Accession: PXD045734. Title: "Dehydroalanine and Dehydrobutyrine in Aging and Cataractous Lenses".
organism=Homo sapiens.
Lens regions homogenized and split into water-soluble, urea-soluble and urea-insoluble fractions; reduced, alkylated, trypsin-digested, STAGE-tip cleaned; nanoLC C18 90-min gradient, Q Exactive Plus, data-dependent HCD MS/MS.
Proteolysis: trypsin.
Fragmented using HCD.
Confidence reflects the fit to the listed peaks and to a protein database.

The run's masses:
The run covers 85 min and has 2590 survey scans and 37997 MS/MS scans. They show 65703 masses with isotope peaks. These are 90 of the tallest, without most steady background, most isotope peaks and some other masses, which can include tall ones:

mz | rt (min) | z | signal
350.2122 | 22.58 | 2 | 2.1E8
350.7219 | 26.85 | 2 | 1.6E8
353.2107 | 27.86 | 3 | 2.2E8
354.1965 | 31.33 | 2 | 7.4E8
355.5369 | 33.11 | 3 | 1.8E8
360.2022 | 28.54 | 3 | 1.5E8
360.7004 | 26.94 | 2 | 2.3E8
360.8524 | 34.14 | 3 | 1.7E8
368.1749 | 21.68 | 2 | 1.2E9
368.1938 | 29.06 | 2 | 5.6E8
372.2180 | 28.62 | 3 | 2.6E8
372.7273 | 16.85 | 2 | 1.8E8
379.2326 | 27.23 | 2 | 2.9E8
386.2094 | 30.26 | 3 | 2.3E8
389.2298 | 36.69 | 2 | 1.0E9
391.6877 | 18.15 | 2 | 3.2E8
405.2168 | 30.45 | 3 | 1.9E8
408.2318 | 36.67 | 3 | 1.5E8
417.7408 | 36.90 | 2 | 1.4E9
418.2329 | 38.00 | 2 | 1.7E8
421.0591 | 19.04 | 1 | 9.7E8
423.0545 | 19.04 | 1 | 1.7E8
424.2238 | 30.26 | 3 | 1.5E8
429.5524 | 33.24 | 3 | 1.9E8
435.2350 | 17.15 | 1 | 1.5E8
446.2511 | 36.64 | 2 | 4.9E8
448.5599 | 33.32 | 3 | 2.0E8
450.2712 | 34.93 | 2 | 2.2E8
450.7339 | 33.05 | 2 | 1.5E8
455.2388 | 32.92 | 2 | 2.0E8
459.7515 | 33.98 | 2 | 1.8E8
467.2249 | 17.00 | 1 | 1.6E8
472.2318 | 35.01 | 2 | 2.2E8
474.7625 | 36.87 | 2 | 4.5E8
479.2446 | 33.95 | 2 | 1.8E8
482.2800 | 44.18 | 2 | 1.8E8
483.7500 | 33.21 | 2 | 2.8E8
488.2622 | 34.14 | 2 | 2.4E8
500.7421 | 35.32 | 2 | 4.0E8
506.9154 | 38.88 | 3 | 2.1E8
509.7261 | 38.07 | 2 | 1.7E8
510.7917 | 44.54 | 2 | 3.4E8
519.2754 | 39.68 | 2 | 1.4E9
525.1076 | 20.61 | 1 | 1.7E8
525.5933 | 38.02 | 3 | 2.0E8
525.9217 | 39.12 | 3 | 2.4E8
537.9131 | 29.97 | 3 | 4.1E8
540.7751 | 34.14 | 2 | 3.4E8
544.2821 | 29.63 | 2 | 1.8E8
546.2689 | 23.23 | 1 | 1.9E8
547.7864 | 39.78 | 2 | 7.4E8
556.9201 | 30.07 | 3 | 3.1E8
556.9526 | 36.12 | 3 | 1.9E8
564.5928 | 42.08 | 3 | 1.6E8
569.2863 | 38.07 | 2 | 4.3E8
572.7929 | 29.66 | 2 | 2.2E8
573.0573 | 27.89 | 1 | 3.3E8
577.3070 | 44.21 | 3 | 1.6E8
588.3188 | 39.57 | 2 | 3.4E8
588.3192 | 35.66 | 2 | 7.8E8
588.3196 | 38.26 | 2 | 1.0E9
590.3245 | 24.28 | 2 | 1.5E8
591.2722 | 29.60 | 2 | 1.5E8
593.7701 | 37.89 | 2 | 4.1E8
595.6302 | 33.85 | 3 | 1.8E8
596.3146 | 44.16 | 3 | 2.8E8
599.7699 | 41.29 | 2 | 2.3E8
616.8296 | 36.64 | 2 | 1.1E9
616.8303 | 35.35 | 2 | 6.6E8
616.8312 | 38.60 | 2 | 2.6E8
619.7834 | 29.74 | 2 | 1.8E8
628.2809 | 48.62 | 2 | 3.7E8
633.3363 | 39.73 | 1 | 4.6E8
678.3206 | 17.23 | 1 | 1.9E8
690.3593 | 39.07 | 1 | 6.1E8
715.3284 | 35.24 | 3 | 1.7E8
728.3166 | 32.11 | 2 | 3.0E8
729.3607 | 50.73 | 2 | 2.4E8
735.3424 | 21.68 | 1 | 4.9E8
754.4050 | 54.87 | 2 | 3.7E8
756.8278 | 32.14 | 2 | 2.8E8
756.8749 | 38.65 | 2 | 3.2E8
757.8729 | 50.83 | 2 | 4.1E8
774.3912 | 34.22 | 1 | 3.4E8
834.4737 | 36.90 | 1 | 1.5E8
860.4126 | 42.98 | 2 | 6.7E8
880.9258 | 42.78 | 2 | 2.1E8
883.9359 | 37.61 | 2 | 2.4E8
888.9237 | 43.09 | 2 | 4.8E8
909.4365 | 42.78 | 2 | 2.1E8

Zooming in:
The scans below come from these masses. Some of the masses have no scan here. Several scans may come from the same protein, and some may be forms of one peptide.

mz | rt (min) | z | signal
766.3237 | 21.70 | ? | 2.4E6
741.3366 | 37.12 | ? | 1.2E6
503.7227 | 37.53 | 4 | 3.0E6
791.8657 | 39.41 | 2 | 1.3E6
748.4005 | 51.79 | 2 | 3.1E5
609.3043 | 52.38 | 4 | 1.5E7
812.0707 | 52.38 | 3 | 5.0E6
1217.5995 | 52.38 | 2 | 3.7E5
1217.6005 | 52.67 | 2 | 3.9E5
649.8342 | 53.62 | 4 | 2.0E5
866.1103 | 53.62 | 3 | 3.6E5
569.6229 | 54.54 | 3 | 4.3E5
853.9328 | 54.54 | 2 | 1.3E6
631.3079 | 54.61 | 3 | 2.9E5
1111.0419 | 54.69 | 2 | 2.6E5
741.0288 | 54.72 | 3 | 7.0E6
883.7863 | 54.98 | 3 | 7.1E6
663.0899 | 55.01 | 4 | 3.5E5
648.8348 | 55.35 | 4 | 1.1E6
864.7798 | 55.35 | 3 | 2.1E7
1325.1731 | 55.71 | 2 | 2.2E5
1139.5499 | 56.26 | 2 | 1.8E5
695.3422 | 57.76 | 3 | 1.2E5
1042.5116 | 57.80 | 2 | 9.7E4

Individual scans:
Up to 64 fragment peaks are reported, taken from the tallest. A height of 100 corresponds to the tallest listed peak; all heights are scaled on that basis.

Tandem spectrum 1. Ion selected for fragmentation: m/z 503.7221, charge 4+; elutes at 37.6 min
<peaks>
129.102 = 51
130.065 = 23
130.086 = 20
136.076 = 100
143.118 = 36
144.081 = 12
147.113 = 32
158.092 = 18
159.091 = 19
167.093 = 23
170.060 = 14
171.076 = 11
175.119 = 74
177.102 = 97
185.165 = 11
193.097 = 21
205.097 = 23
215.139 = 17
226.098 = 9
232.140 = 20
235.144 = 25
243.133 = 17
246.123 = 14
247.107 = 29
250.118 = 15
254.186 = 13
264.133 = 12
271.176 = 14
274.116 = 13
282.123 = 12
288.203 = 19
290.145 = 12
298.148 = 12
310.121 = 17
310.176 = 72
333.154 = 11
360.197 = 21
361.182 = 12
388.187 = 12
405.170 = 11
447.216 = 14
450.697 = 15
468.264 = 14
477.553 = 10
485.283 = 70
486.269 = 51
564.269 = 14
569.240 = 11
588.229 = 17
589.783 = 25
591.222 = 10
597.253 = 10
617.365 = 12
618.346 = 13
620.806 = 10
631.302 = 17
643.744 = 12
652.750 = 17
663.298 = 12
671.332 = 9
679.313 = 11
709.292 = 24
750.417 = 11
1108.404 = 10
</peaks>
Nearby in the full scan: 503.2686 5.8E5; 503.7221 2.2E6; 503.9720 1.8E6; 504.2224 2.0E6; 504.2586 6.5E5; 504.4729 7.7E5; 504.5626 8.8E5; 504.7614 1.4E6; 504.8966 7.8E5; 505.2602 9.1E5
Proposed peptide: GFQYVLEC[+57.0215]DH[+57.0215]HSGDYK
Conf.: 30%
Not ruled out: GFQYVLEC[+57.0215]DHH[+57.0215]SGDYK - 30%; GFQYVLEC[+57.0215]DHHSGD[+57.0215]YK - 5%
From: Beta-crystallin A4 (CRYBA4, P53673), if the peptide is right
Matched peaks, assuming the first: {"129.102": "y1-H2O", "130.086": "y1-NH3", "136.076": "imm Y", "147.113": "y1", "177.102": "a2", "205.097": "b2", "310.176": "y2", "333.154": "b3", "450.697": "y7^2+", "588.229": "y9^2+", "643.744": "y10-H2O^2+", "652.750": "y10^2+", "709.292": "y11^2+"}

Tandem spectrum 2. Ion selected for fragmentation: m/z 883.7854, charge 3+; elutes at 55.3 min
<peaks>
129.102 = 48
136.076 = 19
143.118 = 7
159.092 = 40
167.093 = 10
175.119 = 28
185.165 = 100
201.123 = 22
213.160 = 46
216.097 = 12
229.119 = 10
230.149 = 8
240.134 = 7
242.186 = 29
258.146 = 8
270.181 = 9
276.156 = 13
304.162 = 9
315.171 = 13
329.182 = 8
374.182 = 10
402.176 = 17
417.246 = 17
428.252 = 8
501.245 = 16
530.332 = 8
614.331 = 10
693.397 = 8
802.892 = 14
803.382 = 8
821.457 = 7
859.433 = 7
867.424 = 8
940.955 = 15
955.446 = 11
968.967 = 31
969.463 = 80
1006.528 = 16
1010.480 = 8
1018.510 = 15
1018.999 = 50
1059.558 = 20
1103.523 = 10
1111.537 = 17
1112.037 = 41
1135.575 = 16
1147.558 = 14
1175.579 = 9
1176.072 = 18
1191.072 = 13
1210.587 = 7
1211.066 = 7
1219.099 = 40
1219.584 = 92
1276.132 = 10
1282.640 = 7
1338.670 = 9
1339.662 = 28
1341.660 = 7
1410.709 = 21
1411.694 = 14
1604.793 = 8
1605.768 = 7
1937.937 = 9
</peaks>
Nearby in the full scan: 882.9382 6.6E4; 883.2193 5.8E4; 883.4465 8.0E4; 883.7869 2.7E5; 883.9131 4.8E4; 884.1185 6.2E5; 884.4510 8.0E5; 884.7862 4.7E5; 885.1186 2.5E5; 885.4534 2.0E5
Proposed peptide: VLSGAWVGFEH[+57.0215]AGFQGQQYILER
Conf.: 50%
Not ruled out: VLSGAWVGFE[+57.0215]HAGFQGQQYILER - 20%
From: Beta-crystallin A4 (CRYBA4, P53673), if the peptide is right
Matched peaks, assuming the first: {"136.076": "imm Y", "159.092": "imm W", "175.119": "y1", "185.165": "a2", "213.160": "b2", "216.097": "int(SGA)", "240.134": "int(LSG-H2O)", "258.146": "int(LSG)", "304.162": "y2", "329.182": "int(LSGA)", "402.176": "int(SGAW)", "417.246": "y3", "428.252": "b5", "530.332": "y4", "614.331": "b6", "693.397": "y5", "821.457": "y6", "968.967": "y16^2+", "1006.528": "y8", "1018.510": "y17^2+", "1111.537": "y18^2+", "1112.037": "y18^2+ 13C", "1175.579": "y20^2+", "1176.072": "y20^2+ 13C", "1210.587": "y21-NH3^2+", "1219.099": "y21^2+", "1338.670": "y11"}

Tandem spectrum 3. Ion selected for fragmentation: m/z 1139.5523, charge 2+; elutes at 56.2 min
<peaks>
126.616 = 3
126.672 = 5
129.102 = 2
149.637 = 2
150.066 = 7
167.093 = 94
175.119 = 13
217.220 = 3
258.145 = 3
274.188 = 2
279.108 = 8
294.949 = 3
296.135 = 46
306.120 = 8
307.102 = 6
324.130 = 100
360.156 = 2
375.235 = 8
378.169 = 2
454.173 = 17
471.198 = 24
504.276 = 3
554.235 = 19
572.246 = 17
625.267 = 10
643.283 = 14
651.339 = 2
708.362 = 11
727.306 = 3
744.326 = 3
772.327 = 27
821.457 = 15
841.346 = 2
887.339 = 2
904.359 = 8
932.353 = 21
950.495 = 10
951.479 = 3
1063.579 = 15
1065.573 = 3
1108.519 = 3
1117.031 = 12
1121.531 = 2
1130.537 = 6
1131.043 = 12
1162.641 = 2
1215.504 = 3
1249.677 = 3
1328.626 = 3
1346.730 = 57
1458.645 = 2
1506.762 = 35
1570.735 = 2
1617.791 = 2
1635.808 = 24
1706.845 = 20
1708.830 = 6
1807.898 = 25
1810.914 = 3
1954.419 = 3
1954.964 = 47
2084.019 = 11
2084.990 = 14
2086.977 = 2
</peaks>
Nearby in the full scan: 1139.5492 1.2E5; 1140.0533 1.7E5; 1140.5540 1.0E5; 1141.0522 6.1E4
Proposed peptide: [+57.0215]-HEFTAEC[+57.0215]PSVLELGFETVR
Conf.: 80%
Not ruled out: H[+57.0215]EFTAEC[+57.0215]PSVLELGFETVR - 10%
From: Beta-crystallin A4 (CRYBA4, P53673)
Matched peaks, assuming the first: {"167.093": "a1", "175.119": "y1", "274.188": "y2", "296.135": "a2", "306.120": "b2-H2O", "324.130": "b2", "360.156": "int(EFT-H2O)", "375.235": "y3", "378.169": "int(EFT)", "471.198": "b3", "504.276": "y4", "554.235": "b4-H2O", "572.246": "b4", "625.267": "b5-H2O", "643.283": "b5", "651.339": "y5", "708.362": "y6", "744.326": "a6", "772.327": "b6", "821.457": "y7", "904.359": "a7", "932.353": "b7", "950.495": "y8", "1063.579": "y9", "1130.537": "prec-H2O^2+", "1131.043": "prec-NH3^2+", "1162.641": "y10", "1215.504": "b10", "1249.677": "y11", "1346.730": "y12", "1506.762": "y13", "1570.735": "b13", "1617.791": "y14-H2O", "1635.808": "y14", "1706.845": "y15", "1807.898": "y16", "1954.964": "y17", "2084.019": "y18"}

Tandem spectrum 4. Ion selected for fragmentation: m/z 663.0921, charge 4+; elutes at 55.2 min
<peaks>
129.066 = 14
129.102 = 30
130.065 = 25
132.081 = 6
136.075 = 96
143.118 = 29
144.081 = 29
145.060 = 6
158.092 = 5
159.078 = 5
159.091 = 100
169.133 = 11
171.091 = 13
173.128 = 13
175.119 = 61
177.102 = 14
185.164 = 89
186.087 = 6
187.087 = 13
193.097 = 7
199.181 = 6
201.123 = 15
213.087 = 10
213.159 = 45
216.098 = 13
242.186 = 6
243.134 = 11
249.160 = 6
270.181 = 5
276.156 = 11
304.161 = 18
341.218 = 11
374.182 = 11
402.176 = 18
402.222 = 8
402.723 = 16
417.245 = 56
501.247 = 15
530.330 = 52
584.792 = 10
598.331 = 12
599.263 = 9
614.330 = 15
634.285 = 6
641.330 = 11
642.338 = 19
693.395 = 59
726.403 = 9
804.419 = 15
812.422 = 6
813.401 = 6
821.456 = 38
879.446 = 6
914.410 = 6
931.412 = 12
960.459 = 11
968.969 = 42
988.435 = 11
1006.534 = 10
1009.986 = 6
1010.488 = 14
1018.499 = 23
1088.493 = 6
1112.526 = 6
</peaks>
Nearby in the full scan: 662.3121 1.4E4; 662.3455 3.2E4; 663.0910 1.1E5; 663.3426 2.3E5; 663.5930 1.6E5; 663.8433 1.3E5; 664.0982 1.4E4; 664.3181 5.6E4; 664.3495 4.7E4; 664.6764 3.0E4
Proposed peptide: VLSGAWVGFEH[+57.0215]AGFQGQQYILER
Conf.: 50%
Not ruled out: VLSGAWVGFE[+57.0215]HAGFQGQQYILER - 20%
From: Beta-crystallin A4 (CRYBA4, P53673), if the peptide is right
Matched peaks, assuming the first: {"129.066": "int(GA)", "136.075": "imm Y", "145.060": "int(SG)", "158.092": "y1-NH3", "159.091": "imm W", "173.128": "int(LS-CO)", "175.119": "y1", "185.164": "a2", "186.087": "int(QG)", "201.123": "int(LS)", "213.159": "b2", "216.098": "int(SGA)", "243.134": "int(LE)", "304.161": "y2", "402.176": "int(SGAW)", "402.222": "y6-H2O^2+", "417.245": "y3", "530.330": "y4", "614.330": "b6", "641.330": "y10^2+", "693.395": "y5", "804.419": "y6-NH3", "813.401": "b15-H2O^2+", "821.456": "y6", "960.459": "y16-NH3^2+", "968.969": "y16^2+", "1006.534": "y8", "1009.986": "y17-NH3^2+", "1018.499": "y17^2+"}

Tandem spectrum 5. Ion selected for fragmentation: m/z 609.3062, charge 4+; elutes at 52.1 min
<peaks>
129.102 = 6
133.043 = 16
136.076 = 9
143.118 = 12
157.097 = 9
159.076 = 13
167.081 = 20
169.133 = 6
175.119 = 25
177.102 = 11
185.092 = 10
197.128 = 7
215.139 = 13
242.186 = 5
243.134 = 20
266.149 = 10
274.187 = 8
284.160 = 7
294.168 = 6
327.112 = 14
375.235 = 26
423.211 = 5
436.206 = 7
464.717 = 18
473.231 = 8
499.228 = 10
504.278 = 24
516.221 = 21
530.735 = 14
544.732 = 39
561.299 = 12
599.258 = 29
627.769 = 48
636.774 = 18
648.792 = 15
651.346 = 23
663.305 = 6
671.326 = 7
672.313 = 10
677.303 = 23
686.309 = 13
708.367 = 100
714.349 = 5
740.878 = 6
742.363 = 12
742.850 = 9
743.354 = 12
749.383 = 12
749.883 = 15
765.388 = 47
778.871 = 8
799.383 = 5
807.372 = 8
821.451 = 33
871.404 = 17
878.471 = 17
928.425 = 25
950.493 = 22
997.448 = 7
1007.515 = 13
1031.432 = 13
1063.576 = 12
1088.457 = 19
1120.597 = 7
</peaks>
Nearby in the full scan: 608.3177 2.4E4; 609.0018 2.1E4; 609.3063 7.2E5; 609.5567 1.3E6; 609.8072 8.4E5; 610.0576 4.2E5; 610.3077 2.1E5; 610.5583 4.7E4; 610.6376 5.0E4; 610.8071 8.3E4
Proposed peptide: RHEFTAE[+57.0215]C[+57.0215]PSVLELGFETVR
Conf.: 70%
From: Beta-crystallin A4 (CRYBA4, P53673), if the peptide is right
Matched peaks: {"133.043": "imm C(cam)", "157.097": "int(PS-CO)", "167.081": "int(PS-H2O)", "175.119": "y1", "185.092": "int(PS)", "215.139": "int(LE-CO)", "243.134": "int(LE)", "266.149": "int(PSV-H2O)", "274.187": "y2", "284.160": "int(PSV)", "294.168": "b2", "375.235": "y3", "423.211": "b3", "464.717": "b7^2+", "504.278": "y4", "544.732": "b8^2+", "627.769": "b10-H2O^2+", "636.774": "b10^2+", "651.346": "y5", "671.326": "b5", "677.303": "b11-H2O^2+", "686.309": "b11^2+", "708.367": "y6", "742.363": "b6", "742.850": "b12^2+", "743.354": "b12^2+ 13C", "807.372": "b13^2+", "821.451": "y7", "928.425": "b7", "950.493": "y8", "1063.576": "y9", "1088.457": "b8"}

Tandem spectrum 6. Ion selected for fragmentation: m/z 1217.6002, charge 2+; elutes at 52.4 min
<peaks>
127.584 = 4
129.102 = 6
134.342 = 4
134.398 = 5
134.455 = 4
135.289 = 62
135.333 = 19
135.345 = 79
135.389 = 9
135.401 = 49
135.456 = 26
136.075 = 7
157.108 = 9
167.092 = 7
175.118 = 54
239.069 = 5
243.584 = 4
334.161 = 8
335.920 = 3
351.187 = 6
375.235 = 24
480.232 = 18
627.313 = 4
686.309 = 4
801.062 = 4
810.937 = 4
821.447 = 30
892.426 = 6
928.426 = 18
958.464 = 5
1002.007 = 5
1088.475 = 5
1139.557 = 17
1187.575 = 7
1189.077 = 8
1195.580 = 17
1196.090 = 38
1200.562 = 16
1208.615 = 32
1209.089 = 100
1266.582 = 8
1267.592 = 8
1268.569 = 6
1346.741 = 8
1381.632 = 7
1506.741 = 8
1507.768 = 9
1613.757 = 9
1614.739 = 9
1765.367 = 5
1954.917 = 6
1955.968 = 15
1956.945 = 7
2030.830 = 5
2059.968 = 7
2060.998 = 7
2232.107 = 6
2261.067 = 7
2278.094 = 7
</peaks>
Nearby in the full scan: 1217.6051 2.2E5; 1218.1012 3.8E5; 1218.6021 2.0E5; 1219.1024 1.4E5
Proposed peptide: RH[+57.0215]EFTAEC[+57.0215]PSVLELGFETVR
Conf.: 70%
From: Beta-crystallin A4 (CRYBA4, P53673), if the peptide is right
Matched peaks: {"157.108": "y1-H2O", "175.118": "y1", "334.161": "b2-NH3", "351.187": "b2", "375.235": "y3", "480.232": "b3", "686.309": "b11^2+", "821.447": "y7", "892.426": "b15^2+", "928.426": "b7", "1088.475": "b8", "1139.557": "y19^2+", "1209.089": "prec-NH3^2+", "1346.741": "y12", "1506.741": "y13", "1613.757": "b13", "2059.968": "b17", "2261.067": "y19-NH3", "2278.094": "y19"}

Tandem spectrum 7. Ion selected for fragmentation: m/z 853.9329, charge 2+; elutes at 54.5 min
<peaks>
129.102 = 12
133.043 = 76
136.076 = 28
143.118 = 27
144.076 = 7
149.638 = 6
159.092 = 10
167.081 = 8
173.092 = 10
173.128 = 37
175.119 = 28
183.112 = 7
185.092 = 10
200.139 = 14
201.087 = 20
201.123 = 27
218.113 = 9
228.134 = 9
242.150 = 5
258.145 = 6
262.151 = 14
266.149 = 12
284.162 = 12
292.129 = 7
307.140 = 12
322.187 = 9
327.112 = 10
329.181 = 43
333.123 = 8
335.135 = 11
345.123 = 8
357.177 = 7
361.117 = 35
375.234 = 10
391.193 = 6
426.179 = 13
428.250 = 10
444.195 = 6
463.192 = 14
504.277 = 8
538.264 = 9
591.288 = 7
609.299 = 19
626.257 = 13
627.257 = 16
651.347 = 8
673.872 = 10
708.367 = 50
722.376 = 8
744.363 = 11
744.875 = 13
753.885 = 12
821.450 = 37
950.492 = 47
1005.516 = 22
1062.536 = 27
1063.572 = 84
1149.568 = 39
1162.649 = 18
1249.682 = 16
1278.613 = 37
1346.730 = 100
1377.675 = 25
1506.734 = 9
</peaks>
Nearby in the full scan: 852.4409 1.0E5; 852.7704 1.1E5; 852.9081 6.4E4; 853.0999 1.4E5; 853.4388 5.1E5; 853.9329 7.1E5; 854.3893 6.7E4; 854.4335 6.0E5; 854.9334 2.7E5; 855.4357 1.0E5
Proposed peptide: AEC[+57.0215]PSVLELGFETVR
Conf.: 99%
From: Beta-crystallin A4 (CRYBA4, P53673)
Matched peaks: {"133.043": "imm C(cam)", "167.081": "int(PS-H2O)", "173.092": "a2", "173.128": "int(TV-CO)", "175.119": "y1", "183.112": "int(TV-H2O)", "185.092": "int(PS)", "201.087": "b2", "201.123": "int(TV)", "266.149": "int(PSV-H2O)", "284.162": "int(PSV)", "327.112": "int(C[+57.0215]PS-H2O)", "333.123": "a3", "345.123": "int(C[+57.0215]PS)", "361.117": "b3", "375.234": "y3", "504.277": "y4", "626.257": "b6-H2O", "651.347": "y5", "673.872": "y12^2+", "708.367": "y6", "744.875": "y13-H2O^2+", "753.885": "y13^2+", "821.450": "y7", "950.492": "y8", "1063.572": "y9", "1162.649": "y10", "1249.682": "y11", "1346.730": "y12"}

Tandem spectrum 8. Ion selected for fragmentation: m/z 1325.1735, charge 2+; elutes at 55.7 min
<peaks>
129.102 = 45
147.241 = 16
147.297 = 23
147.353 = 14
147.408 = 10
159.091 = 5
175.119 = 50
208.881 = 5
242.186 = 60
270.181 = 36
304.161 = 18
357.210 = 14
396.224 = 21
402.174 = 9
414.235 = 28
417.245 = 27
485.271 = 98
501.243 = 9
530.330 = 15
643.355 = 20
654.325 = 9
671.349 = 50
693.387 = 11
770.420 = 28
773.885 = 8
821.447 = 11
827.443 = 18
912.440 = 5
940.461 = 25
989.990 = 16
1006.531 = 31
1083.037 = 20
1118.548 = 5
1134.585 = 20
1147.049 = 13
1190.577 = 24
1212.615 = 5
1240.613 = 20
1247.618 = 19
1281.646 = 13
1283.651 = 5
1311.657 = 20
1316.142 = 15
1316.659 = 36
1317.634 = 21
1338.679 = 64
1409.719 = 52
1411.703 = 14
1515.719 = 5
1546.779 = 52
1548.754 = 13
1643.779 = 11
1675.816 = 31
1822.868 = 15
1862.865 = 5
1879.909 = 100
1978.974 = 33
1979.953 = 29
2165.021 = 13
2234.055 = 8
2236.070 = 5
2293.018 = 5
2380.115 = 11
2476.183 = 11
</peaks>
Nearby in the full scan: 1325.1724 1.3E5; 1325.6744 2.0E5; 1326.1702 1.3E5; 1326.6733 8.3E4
Proposed peptide: [+57.0215]-VLSGAWVGFEHAGFQGQQYILER
Conf.: 70%
From: Beta-crystallin A4 (CRYBA4, P53673), if the peptide is right
Matched peaks: {"129.102": "a1", "159.091": "imm W", "175.119": "y1", "242.186": "a2", "270.181": "b2", "304.161": "y2", "357.210": "b3", "396.224": "b4-H2O", "402.174": "int(SGAW)", "414.235": "b4", "417.245": "y3", "485.271": "b5", "530.330": "y4", "643.355": "a6", "671.349": "b6", "693.387": "y5", "770.420": "b7", "773.885": "y13^2+", "821.447": "y6", "827.443": "b8", "940.461": "y16^2+", "989.990": "y17^2+", "1006.531": "y8", "1083.037": "y18^2+", "1118.548": "y19^2+", "1134.585": "y9", "1147.049": "y20^2+", "1190.577": "y21^2+", "1212.615": "a11", "1240.613": "b11", "1281.646": "y10", "1283.651": "a12", "1311.657": "b12", "1316.142": "prec-H2O^2+", "1316.659": "prec-NH3^2+", "1338.679": "y11", "1409.719": "y12", "1515.719": "b14", "1546.779": "y13", "1643.779": "b15", "1675.816": "y14", "1822.868": "y15", "1862.865": "y16-NH3", "1879.909": "y16", "1978.974": "y17", "2165.021": "y18", "2236.070": "y19", "2380.115": "y21", "2476.183": "y22-NH3"}

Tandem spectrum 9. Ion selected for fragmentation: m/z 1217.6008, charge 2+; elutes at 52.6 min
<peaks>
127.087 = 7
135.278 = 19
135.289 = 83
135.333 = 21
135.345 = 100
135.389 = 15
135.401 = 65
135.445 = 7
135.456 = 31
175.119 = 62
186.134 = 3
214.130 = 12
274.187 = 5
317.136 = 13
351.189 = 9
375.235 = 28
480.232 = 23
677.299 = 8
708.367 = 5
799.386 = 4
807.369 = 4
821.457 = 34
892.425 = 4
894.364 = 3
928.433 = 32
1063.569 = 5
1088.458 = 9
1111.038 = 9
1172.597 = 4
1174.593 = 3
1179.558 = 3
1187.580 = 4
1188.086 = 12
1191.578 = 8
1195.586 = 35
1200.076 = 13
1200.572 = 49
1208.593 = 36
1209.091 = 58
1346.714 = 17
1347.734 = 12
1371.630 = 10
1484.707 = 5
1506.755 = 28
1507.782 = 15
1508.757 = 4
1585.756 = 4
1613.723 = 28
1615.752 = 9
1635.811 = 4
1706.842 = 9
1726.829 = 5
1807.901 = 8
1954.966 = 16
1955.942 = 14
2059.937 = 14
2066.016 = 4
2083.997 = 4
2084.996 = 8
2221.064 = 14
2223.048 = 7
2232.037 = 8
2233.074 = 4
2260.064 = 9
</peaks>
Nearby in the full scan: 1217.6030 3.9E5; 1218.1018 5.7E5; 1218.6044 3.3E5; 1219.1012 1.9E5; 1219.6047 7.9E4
Relative to scan 7, the neutral mass is about 727.34 Da heavier. The peaks in common include that scan's y1, y3, y6, y7, y9 and y12. Moved by the same mass: scan 7's b2 to 928.433 (b7 here), b3 to 1088.458 (b8 here).
Proposed peptide: [+57.0215]-RHEFTAEC[+57.0215]PSVLELGFETVR
Conf.: 85%
From: Beta-crystallin A4 (CRYBA4, P53673)
Matched peaks: {"175.119": "y1", "186.134": "a1", "214.130": "b1", "274.187": "y2", "351.189": "b2", "375.235": "y3", "480.232": "b3", "677.299": "b11-H2O^2+", "708.367": "y6", "799.386": "b6", "807.369": "b13^2+", "821.457": "y7", "892.425": "b15^2+", "928.433": "b7", "1063.569": "y9", "1088.458": "b8", "1111.038": "y19^2+", "1208.593": "prec-H2O^2+", "1209.091": "prec-NH3^2+", "1346.714": "y12", "1371.630": "b11", "1484.707": "b12", "1506.755": "y13", "1613.723": "b13", "1635.811": "y14", "1706.842": "y15", "1726.829": "b14", "1807.901": "y16", "1954.966": "y17", "2059.937": "b17", "2066.016": "y18-H2O", "2083.997": "y18", "2084.996": "y18 13C", "2221.064": "y19", "2260.064": "b19"}

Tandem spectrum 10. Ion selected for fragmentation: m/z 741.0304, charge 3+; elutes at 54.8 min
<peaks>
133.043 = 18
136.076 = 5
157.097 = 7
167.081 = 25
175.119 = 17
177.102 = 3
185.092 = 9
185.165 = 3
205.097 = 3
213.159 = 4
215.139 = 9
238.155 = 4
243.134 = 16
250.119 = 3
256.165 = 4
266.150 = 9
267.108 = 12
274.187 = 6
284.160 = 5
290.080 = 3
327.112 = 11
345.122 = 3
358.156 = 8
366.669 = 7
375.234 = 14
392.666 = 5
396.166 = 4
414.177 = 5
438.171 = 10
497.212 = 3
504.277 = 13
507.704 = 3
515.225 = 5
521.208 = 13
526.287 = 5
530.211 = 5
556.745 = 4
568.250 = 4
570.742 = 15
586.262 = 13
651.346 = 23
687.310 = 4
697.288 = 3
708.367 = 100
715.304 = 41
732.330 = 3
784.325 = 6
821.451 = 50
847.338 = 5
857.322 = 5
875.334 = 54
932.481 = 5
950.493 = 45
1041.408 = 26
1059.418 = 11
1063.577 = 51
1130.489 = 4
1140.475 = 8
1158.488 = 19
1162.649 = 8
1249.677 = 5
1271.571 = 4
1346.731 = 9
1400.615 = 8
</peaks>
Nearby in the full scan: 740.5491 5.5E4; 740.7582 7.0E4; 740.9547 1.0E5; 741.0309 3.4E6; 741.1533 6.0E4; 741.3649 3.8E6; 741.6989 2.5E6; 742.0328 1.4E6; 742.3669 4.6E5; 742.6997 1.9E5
Against scan 9, the neutral mass is about 213.12 Da lighter. Shared peaks include scan 9's y1, y2, y3, y6, y7, y9 and y12. Shifted by that mass: scan 9's b3 to 267.108 (b2 here), b6 to 586.262 (b5 here), b7 to 715.304 (b6 here), b8 to 875.334 (b7 here), b11 to 1158.488 (b10 here).
Proposed peptide: HEFTAEC[+57.0215]PSVLELGFETVR
Conf.: 99%
From: Beta-crystallin A4 (CRYBA4, P53673)
Matched peaks: {"133.043": "imm C(cam)", "157.097": "int(PS-CO)", "167.081": "int(PS-H2O)", "175.119": "y1", "177.102": "int(GF-CO)", "185.092": "int(PS)", "185.165": "int(VL-CO)", "205.097": "int(GF)", "213.159": "int(VL)", "215.139": "int(LE-CO)", "243.134": "int(LE)", "266.150": "int(PSV-H2O)", "267.108": "b2", "274.187": "y2", "284.160": "int(PSV)", "290.080": "int(EC[+57.0215])", "327.112": "int(C[+57.0215]PS-H2O)", "345.122": "int(C[+57.0215]PS)", "358.156": "b6^2+", "375.234": "y3", "396.166": "b3-H2O", "414.177": "b3", "438.171": "b7^2+", "497.212": "b4-H2O", "504.277": "y4", "515.225": "b4", "521.208": "b9-H2O^2+", "526.287": "int(PSVLE)", "530.211": "b9^2+", "568.250": "b5-H2O", "570.742": "b10-H2O^2+", "586.262": "b5", "651.346": "y5", "687.310": "a6", "697.288": "b6-H2O", "708.367": "y6", "715.304": "b6", "821.451": "y7", "847.338": "a7", "857.322": "b7-H2O", "875.334": "b7", "932.481": "y8-H2O", "950.493": "y8", "1041.408": "b9-H2O", "1059.418": "b9", "1063.577": "y9", "1130.489": "a10", "1140.475": "b10-H2O", "1158.488": "b10", "1162.649": "y10", "1249.677": "y11", "1271.571": "b11", "1346.731": "y12", "1400.615": "b12"}

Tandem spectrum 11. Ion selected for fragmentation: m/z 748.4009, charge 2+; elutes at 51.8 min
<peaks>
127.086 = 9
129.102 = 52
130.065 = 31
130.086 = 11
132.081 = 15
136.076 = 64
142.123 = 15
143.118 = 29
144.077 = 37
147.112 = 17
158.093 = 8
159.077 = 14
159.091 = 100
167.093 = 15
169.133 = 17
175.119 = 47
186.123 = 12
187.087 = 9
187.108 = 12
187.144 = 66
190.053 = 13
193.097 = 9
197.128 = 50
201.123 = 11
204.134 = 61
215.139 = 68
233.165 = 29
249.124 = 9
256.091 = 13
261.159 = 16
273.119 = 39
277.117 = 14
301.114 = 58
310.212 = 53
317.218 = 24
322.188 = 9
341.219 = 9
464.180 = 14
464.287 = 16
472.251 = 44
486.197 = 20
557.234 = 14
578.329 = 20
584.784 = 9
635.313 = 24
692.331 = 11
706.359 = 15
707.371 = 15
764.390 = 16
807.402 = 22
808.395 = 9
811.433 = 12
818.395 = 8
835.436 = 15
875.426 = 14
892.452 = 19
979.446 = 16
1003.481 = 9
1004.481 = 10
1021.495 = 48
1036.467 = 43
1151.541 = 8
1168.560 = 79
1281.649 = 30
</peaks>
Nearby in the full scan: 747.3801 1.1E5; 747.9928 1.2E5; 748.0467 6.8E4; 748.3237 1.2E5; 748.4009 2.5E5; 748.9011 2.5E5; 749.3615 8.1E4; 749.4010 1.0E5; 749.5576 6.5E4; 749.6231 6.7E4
Proposed peptide: LTIFEQE[+57.0215]NFLGK
Conf.: 65%
Not ruled out: LTIFE[+57.0215]QENFLGK - 5%
From: Beta-crystallin A4 (CRYBA4, P53673), if the peptide is right
Matched peaks, assuming the first: {"129.102": "y1-H2O", "130.086": "y1-NH3", "147.112": "y1", "186.123": "y2-H2O", "187.108": "y2-NH3", "187.144": "a2", "197.128": "b2-H2O", "204.134": "y2", "215.139": "b2", "310.212": "b3-H2O", "317.218": "y3", "464.287": "y4", "578.329": "y5", "584.784": "y9^2+", "764.390": "y6", "875.426": "y7-NH3", "892.452": "y7", "1003.481": "y8-H2O", "1004.481": "y8-H2O 13C", "1021.495": "y8", "1151.541": "y9-NH3", "1168.560": "y9", "1281.649": "y10"}

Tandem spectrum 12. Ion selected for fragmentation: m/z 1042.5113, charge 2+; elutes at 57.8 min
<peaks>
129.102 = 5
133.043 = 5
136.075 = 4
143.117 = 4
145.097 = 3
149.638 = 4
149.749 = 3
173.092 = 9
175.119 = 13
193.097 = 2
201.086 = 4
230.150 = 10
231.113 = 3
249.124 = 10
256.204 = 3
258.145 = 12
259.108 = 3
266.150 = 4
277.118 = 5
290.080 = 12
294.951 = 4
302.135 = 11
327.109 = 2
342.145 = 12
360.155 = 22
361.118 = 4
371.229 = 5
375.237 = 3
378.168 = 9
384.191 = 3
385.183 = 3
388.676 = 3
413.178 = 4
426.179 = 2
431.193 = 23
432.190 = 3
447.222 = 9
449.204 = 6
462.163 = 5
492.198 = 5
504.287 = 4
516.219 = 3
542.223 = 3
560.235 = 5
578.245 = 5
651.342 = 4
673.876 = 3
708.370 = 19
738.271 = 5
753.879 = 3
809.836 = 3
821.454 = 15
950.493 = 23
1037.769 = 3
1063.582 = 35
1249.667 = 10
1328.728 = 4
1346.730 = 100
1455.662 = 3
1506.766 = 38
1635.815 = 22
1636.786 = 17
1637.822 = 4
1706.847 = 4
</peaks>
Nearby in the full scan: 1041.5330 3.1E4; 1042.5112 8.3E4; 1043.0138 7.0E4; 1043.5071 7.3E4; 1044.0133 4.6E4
Against scan 10, the neutral mass is about 137.06 Da lighter. The peaks in common include that scan's y4, y5, y6, y7, y8, y9, y11 and y12. Moved by the same mass: that scan's b3 to 277.118 (b2 here), b4 to 378.168 (b3 here), b5 to 449.204 (b4 here), b6 to 578.245 (b5 here), b7 to 738.271 (b6 here).
Proposed peptide: EFTAEC[+57.0215]PSVLELGFETVR
Conf.: 99%
From: Beta-crystallin A4 (CRYBA4, P53673)
Matched peaks: {"133.043": "imm C(cam)", "145.097": "int(TA-CO)", "173.092": "int(TA)", "175.119": "y1", "201.086": "int(AE)", "249.124": "a2", "259.108": "b2-H2O", "277.118": "b2", "290.080": "int(EC[+57.0215])", "302.135": "int(TAE)", "360.155": "b3-H2O", "361.118": "int(AEC[+57.0215])", "375.237": "y3", "378.168": "b3", "431.193": "b4-H2O", "447.222": "int(ELGF)", "449.204": "b4", "462.163": "int(TAEC[+57.0215])", "504.287": "y4", "560.235": "b5-H2O", "578.245": "b5", "651.342": "y5", "673.876": "y12^2+", "708.370": "y6", "738.271": "b6", "753.879": "y13^2+", "821.454": "y7", "950.493": "y8", "1063.582": "y9", "1249.667": "y11", "1328.728": "y12-H2O", "1346.730": "y12", "1506.766": "y13", "1635.815": "y14", "1706.847": "y15"}

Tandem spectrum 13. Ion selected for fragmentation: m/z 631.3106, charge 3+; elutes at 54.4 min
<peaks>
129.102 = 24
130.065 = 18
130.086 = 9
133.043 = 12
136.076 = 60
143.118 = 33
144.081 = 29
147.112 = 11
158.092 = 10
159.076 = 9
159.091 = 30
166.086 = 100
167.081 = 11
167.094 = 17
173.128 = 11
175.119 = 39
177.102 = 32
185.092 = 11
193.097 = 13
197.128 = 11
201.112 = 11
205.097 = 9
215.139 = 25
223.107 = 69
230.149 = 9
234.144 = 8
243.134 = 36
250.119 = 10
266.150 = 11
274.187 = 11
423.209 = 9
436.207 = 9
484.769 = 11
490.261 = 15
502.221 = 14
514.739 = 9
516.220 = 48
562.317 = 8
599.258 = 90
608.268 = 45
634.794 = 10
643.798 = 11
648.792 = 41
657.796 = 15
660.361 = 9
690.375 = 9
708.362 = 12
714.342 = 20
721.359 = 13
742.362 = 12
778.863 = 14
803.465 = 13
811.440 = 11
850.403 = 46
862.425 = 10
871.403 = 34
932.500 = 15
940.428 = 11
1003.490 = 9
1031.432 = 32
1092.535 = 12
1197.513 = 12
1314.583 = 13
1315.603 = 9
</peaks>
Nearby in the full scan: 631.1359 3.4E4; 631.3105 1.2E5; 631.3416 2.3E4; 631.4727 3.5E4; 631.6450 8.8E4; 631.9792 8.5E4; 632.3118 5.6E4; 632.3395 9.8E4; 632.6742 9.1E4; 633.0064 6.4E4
Proposed peptide: RHEFTAEC[+57.0215]PSVLELGF
Conf.: 99%
From: Beta-crystallin A4 (CRYBA4, P53673)
Matched peaks: {"133.043": "imm C(cam)", "166.086": "y1", "167.081": "int(PS-H2O)", "185.092": "int(PS)", "205.097": "y2-H2O", "215.139": "int(LE-CO)", "223.107": "y2", "243.134": "int(LE)", "423.209": "b3", "436.207": "b7^2+", "516.220": "b8^2+", "599.258": "b10-H2O^2+", "608.268": "b10^2+", "648.792": "b11-H2O^2+", "657.796": "b11^2+", "714.342": "b12^2+", "742.362": "b6", "778.863": "b13^2+", "871.403": "b7", "1003.490": "y9-H2O", "1031.432": "b8", "1197.513": "b10-H2O", "1314.583": "b11"}

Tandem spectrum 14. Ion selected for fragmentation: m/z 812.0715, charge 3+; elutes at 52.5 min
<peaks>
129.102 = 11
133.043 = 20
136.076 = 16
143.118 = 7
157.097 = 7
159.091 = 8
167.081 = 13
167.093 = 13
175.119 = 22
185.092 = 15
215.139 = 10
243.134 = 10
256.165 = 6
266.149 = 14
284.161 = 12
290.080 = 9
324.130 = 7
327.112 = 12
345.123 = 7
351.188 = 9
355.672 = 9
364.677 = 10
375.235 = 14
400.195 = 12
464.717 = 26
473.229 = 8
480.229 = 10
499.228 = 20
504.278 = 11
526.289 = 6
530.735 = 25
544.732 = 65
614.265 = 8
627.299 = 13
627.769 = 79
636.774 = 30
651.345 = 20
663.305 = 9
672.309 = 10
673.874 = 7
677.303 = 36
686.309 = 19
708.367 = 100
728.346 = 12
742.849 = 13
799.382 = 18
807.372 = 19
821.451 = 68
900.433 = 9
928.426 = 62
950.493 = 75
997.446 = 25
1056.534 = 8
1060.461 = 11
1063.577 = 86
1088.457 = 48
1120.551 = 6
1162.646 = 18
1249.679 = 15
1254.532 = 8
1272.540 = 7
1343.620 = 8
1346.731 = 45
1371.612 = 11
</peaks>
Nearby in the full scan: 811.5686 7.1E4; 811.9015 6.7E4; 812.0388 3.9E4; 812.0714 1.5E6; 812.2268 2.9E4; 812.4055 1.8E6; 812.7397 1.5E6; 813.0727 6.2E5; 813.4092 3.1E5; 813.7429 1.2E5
The same neutral mass as scan 9, in a different charge state and at about the same time. Shared peaks include scan 9's b11, b13^2+, y1, y3, y6, y7, y9 and y12.
Proposed peptide: [+57.0215]-RHEFTAEC[+57.0215]PSVLELGFETVR
Conf.: 60%
Not ruled out: RH[+57.0215]EFTAEC[+57.0215]PSVLELGFETVR - 15%
From: Beta-crystallin A4 (CRYBA4, P53673), if the peptide is right
Matched peaks, assuming the first: {"133.043": "imm C(cam)", "157.097": "int(PS-CO)", "167.081": "int(PS-H2O)", "167.093": "b2-H2O^2+", "175.119": "y1", "185.092": "int(PS)", "215.139": "int(LE-CO)", "243.134": "int(LE)", "266.149": "int(PSV-H2O)", "284.161": "int(PSV)", "290.080": "int(EC[+57.0215])", "327.112": "int(C[+57.0215]PS-H2O)", "345.123": "int(C[+57.0215]PS)", "351.188": "b2", "355.672": "b5-H2O^2+", "364.677": "b5^2+", "375.235": "y3", "400.195": "b6^2+", "464.717": "b7^2+", "480.229": "b3", "504.278": "y4", "526.289": "int(PSVLE)", "544.732": "b8^2+", "627.299": "b4", "627.769": "b10-H2O^2+", "636.774": "b10^2+", "651.345": "y5", "673.874": "y12^2+", "677.303": "b11-H2O^2+", "686.309": "b11^2+", "708.367": "y6", "728.346": "b5", "742.849": "b12^2+", "799.382": "b6", "807.372": "b13^2+", "821.451": "y7", "900.433": "a7", "928.426": "b7", "950.493": "y8", "1060.461": "a8", "1063.577": "y9", "1088.457": "b8", "1162.646": "y10", "1249.679": "y11", "1254.532": "b10-H2O", "1272.540": "b10", "1343.620": "a11", "1346.731": "y12", "1371.612": "b11"}

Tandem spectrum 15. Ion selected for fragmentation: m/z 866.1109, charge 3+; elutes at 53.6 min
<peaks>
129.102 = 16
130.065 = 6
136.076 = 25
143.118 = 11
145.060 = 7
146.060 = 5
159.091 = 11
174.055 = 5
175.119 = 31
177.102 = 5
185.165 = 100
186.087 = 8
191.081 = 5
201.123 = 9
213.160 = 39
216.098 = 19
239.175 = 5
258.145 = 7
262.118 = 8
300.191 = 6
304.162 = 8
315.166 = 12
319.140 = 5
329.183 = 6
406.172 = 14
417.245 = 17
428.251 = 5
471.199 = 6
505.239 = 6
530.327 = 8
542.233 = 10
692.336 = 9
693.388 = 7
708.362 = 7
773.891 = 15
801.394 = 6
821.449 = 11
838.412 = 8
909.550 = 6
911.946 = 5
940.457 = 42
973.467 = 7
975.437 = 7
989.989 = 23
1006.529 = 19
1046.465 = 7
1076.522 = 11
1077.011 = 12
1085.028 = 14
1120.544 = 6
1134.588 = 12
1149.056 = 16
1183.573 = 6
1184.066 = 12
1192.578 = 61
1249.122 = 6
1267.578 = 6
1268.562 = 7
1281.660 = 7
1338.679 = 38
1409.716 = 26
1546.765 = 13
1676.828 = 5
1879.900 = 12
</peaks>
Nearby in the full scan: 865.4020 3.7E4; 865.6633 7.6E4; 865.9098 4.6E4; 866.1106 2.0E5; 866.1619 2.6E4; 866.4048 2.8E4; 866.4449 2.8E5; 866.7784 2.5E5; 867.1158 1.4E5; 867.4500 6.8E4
Proposed peptide: VLSGAW[+3.9949]VGFEHAGFQGQQYILER
Conf.: 90%
From: Beta-crystallin A4 (CRYBA4, P53673)
Matched peaks: {"136.076": "imm Y", "145.060": "int(SG)", "159.091": "imm W", "175.119": "y1", "185.165": "a2", "186.087": "int(QG)", "201.123": "int(LS)", "213.160": "b2", "216.098": "int(SGA)", "258.145": "int(LSG)", "262.118": "int(AW[+3.9949])", "300.191": "b3", "304.162": "y2", "319.140": "int(GAW[+3.9949])", "329.183": "int(LSGA)", "406.172": "int(SGAW[+3.9949])", "417.245": "y3", "428.251": "b5", "471.199": "int(GFEH)", "530.327": "y4", "693.388": "y5", "773.891": "y13^2+", "821.449": "y6", "838.412": "y14^2+", "911.946": "y15^2+", "940.457": "y16^2+", "989.989": "y17^2+", "1006.529": "y8", "1076.522": "y18-NH3^2+", "1085.028": "y18^2+", "1120.544": "y19^2+", "1134.588": "y9", "1149.056": "y20^2+", "1183.573": "y21-H2O^2+", "1184.066": "y21-NH3^2+", "1192.578": "y21^2+", "1249.122": "y22^2+", "1281.660": "y10", "1338.679": "y11", "1409.716": "y12", "1546.765": "y13", "1879.900": "y16"}

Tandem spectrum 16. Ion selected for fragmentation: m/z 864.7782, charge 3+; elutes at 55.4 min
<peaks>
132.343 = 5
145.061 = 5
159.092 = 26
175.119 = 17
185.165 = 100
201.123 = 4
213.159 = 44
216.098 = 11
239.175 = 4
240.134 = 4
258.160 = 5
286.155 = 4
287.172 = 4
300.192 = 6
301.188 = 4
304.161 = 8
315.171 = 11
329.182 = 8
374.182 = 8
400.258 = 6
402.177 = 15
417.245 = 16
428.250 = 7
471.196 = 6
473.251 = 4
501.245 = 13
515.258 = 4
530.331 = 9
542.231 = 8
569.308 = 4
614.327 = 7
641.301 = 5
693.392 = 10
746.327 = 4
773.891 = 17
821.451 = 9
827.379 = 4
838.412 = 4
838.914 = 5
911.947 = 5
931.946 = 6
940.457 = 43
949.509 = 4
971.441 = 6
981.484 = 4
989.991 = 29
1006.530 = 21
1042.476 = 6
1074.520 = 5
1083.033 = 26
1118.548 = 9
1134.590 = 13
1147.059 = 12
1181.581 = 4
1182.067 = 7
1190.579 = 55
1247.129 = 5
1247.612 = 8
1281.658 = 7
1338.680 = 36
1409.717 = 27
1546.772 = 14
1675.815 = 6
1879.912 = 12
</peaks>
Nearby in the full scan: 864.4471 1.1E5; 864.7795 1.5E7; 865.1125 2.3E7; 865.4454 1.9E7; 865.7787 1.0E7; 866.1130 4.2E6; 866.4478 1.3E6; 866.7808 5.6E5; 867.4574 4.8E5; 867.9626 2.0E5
Against scan 15, the neutral mass is about 4.00 Da lighter. Shared peaks include that scan's y12, y13, y13^2+, y14^2+, y15^2+, y16, y16^2+ and y17^2+. Shifted by that mass, divided by the ion's charge: scan 15's y18^2+ to 1083.033, y19^2+ to 1118.548, y20^2+ to 1147.059, y21^2+ to 1190.579, y22^2+ to 1247.129.
Proposed peptide: VLSGAWVGFEHAGFQGQQYILER
Conf.: 99%
From: Beta-crystallin A4 (CRYBA4, P53673)
Matched peaks: {"145.061": "int(SG)", "159.092": "imm W", "175.119": "y1", "185.165": "a2", "201.123": "int(LS)", "213.159": "b2", "216.098": "int(SGA)", "258.160": "int(WV-CO)", "286.155": "int(WV)", "300.192": "b3", "304.161": "y2", "329.182": "int(LSGA)", "400.258": "a5", "402.177": "int(SGAW)", "417.245": "y3", "428.250": "b5", "471.196": "int(GFEH)", "530.331": "y4", "614.327": "b6", "693.392": "y5", "773.891": "y13^2+", "821.451": "y6", "838.412": "y14^2+", "838.914": "y14^2+ 13C", "911.947": "y15^2+", "931.946": "y16-NH3^2+", "940.457": "y16^2+", "949.509": "y7", "981.484": "y17-NH3^2+", "989.991": "y17^2+", "1006.530": "y8", "1074.520": "y18-NH3^2+", "1083.033": "y18^2+", "1118.548": "y19^2+", "1134.590": "y9", "1147.059": "y20^2+", "1181.581": "y21-H2O^2+", "1182.067": "y21-NH3^2+", "1190.579": "y21^2+", "1247.129": "y22^2+", "1281.658": "y10", "1338.680": "y11", "1409.717": "y12", "1546.772": "y13", "1675.815": "y14", "1879.912": "y16"}

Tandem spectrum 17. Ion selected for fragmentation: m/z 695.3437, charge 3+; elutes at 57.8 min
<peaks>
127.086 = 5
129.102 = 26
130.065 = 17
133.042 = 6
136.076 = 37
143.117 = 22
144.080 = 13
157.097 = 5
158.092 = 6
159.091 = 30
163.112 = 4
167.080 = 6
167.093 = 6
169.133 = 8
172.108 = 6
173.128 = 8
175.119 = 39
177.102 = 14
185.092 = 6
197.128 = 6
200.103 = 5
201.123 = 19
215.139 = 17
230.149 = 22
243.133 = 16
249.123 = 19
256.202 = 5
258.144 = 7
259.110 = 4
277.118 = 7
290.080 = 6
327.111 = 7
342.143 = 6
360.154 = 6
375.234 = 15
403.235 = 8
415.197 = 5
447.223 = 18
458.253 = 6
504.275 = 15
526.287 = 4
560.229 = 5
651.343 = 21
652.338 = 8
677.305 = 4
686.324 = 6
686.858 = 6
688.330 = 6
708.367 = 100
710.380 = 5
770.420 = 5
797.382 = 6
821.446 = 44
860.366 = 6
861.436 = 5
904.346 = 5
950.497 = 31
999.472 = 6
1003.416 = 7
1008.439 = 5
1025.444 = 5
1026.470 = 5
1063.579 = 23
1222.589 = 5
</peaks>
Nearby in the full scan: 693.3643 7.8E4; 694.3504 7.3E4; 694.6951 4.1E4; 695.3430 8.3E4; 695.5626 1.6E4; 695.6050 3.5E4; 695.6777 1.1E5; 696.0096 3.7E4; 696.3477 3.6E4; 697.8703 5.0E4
The same neutral mass as scan 12, in a different charge state and at about the same time. Shared peaks include that scan's y1, y3, y4, y5, y6, y7, y8 and y9.
Proposed peptide: EFTAEC[+57.0215]PSVLELGFETVR
Conf.: 99%
From: Beta-crystallin A4 (CRYBA4, P53673)
Matched peaks: {"133.042": "imm C(cam)", "157.097": "int(PS-CO)", "158.092": "y1-NH3", "167.080": "int(PS-H2O)", "173.128": "int(TV-CO)", "175.119": "y1", "185.092": "int(PS)", "201.123": "int(TV)", "215.139": "int(LE-CO)", "243.133": "int(LE)", "249.123": "a2", "259.110": "b2-H2O", "277.118": "b2", "290.080": "int(EC[+57.0215])", "360.154": "b3-H2O", "375.234": "y3", "447.223": "int(ELGF)", "504.275": "y4", "526.287": "int(PSVLE)", "560.229": "b5-H2O", "651.343": "y5", "708.367": "y6", "821.446": "y7", "904.346": "b8-H2O", "950.497": "y8", "1003.416": "b9-H2O", "1063.579": "y9"}

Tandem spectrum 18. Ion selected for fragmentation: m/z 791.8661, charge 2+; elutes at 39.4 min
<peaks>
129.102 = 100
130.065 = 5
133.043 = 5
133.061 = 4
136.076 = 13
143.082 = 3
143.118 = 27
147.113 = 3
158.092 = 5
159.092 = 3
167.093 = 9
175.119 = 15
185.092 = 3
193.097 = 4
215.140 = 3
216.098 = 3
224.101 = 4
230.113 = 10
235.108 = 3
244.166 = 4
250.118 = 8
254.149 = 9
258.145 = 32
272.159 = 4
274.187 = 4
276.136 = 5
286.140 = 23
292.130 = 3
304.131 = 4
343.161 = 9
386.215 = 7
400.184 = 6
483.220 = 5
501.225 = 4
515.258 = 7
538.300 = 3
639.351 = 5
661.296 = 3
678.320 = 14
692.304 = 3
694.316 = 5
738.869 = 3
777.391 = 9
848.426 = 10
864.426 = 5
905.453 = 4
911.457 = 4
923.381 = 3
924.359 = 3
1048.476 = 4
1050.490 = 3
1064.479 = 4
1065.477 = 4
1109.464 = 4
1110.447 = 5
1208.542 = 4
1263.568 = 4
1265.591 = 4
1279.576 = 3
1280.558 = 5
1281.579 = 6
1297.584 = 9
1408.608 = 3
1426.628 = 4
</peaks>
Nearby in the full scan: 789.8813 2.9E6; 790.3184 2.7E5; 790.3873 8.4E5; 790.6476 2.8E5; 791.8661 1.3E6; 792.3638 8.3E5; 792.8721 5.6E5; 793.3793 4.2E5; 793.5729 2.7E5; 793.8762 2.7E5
Proposed peptide: KM[+15.9949]VVWDEDGFQGR
Conf.: 40%
From: Beta-crystallin A4 (CRYBA4, P53673), if the peptide is right
Matched peaks: {"158.092": "y1-NH3", "159.092": "imm W", "175.119": "y1", "276.136": "b2", "501.225": "b8-H2O^2+", "661.296": "y6-H2O", "923.381": "y8", "1109.464": "y9", "1208.542": "y10", "1408.608": "b12"}

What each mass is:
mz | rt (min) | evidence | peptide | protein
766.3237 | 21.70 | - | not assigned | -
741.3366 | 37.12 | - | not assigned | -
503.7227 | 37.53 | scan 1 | GFQYVLEC[+57.0215]DH[+57.0215]HSGDYK (only a guess) | CRYBA4, if the peptide is right
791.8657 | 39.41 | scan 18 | KM[+15.9949]VVWDEDGFQGR (only a guess) | CRYBA4, if the peptide is right
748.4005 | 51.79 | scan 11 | LTIFEQE[+57.0215]NFLGK (uncertain) | CRYBA4, if the peptide is right
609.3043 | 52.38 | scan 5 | RHEFTAE[+57.0215]C[+57.0215]PSVLELGFETVR (uncertain) | CRYBA4, if the peptide is right
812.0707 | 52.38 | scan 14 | [+57.0215]-RHEFTAEC[+57.0215]PSVLELGFETVR (uncertain) | CRYBA4, if the peptide is right
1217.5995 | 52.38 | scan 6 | RH[+57.0215]EFTAEC[+57.0215]PSVLELGFETVR (uncertain) | CRYBA4, if the peptide is right
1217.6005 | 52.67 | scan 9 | [+57.0215]-RHEFTAEC[+57.0215]PSVLELGFETVR | CRYBA4
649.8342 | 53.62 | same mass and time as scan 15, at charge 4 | VLSGAW[+3.9949]VGFEHAGFQGQQYILER | CRYBA4
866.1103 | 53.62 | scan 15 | VLSGAW[+3.9949]VGFEHAGFQGQQYILER | CRYBA4
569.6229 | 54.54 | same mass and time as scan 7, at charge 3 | AEC[+57.0215]PSVLELGFETVR | CRYBA4
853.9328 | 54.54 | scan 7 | AEC[+57.0215]PSVLELGFETVR | CRYBA4
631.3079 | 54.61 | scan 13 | RHEFTAEC[+57.0215]PSVLELGF | CRYBA4
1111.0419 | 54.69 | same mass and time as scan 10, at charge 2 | HEFTAEC[+57.0215]PSVLELGFETVR | CRYBA4
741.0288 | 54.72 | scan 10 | HEFTAEC[+57.0215]PSVLELGFETVR | CRYBA4
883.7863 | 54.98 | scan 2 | VLSGAWVGFEH[+57.0215]AGFQGQQYILER (uncertain) | CRYBA4, if the peptide is right
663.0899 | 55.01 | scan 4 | VLSGAWVGFEH[+57.0215]AGFQGQQYILER (uncertain) | CRYBA4, if the peptide is right
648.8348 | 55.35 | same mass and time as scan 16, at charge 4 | VLSGAWVGFEHAGFQGQQYILER | CRYBA4
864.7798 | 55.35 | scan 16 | VLSGAWVGFEHAGFQGQQYILER | CRYBA4
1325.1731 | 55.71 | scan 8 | [+57.0215]-VLSGAWVGFEHAGFQGQQYILER (uncertain) | CRYBA4, if the peptide is right
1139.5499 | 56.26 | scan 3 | [+57.0215]-HEFTAEC[+57.0215]PSVLELGFETVR (site uncertain) | CRYBA4
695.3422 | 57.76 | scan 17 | EFTAEC[+57.0215]PSVLELGFETVR | CRYBA4
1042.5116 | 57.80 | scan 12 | EFTAEC[+57.0215]PSVLELGFETVR | CRYBA4

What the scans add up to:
- Scans 3, 7, 9, 10, 12, 13, 15, 16 and 17: 6 peptides of Beta-crystallin A4 (CRYBA4, P53673). These scans cover residues 26-45 and 49-71 of its 196 residues. Scans 1, 2, 4, 5, 6, 8, 11, 14 and 18 may belong here too.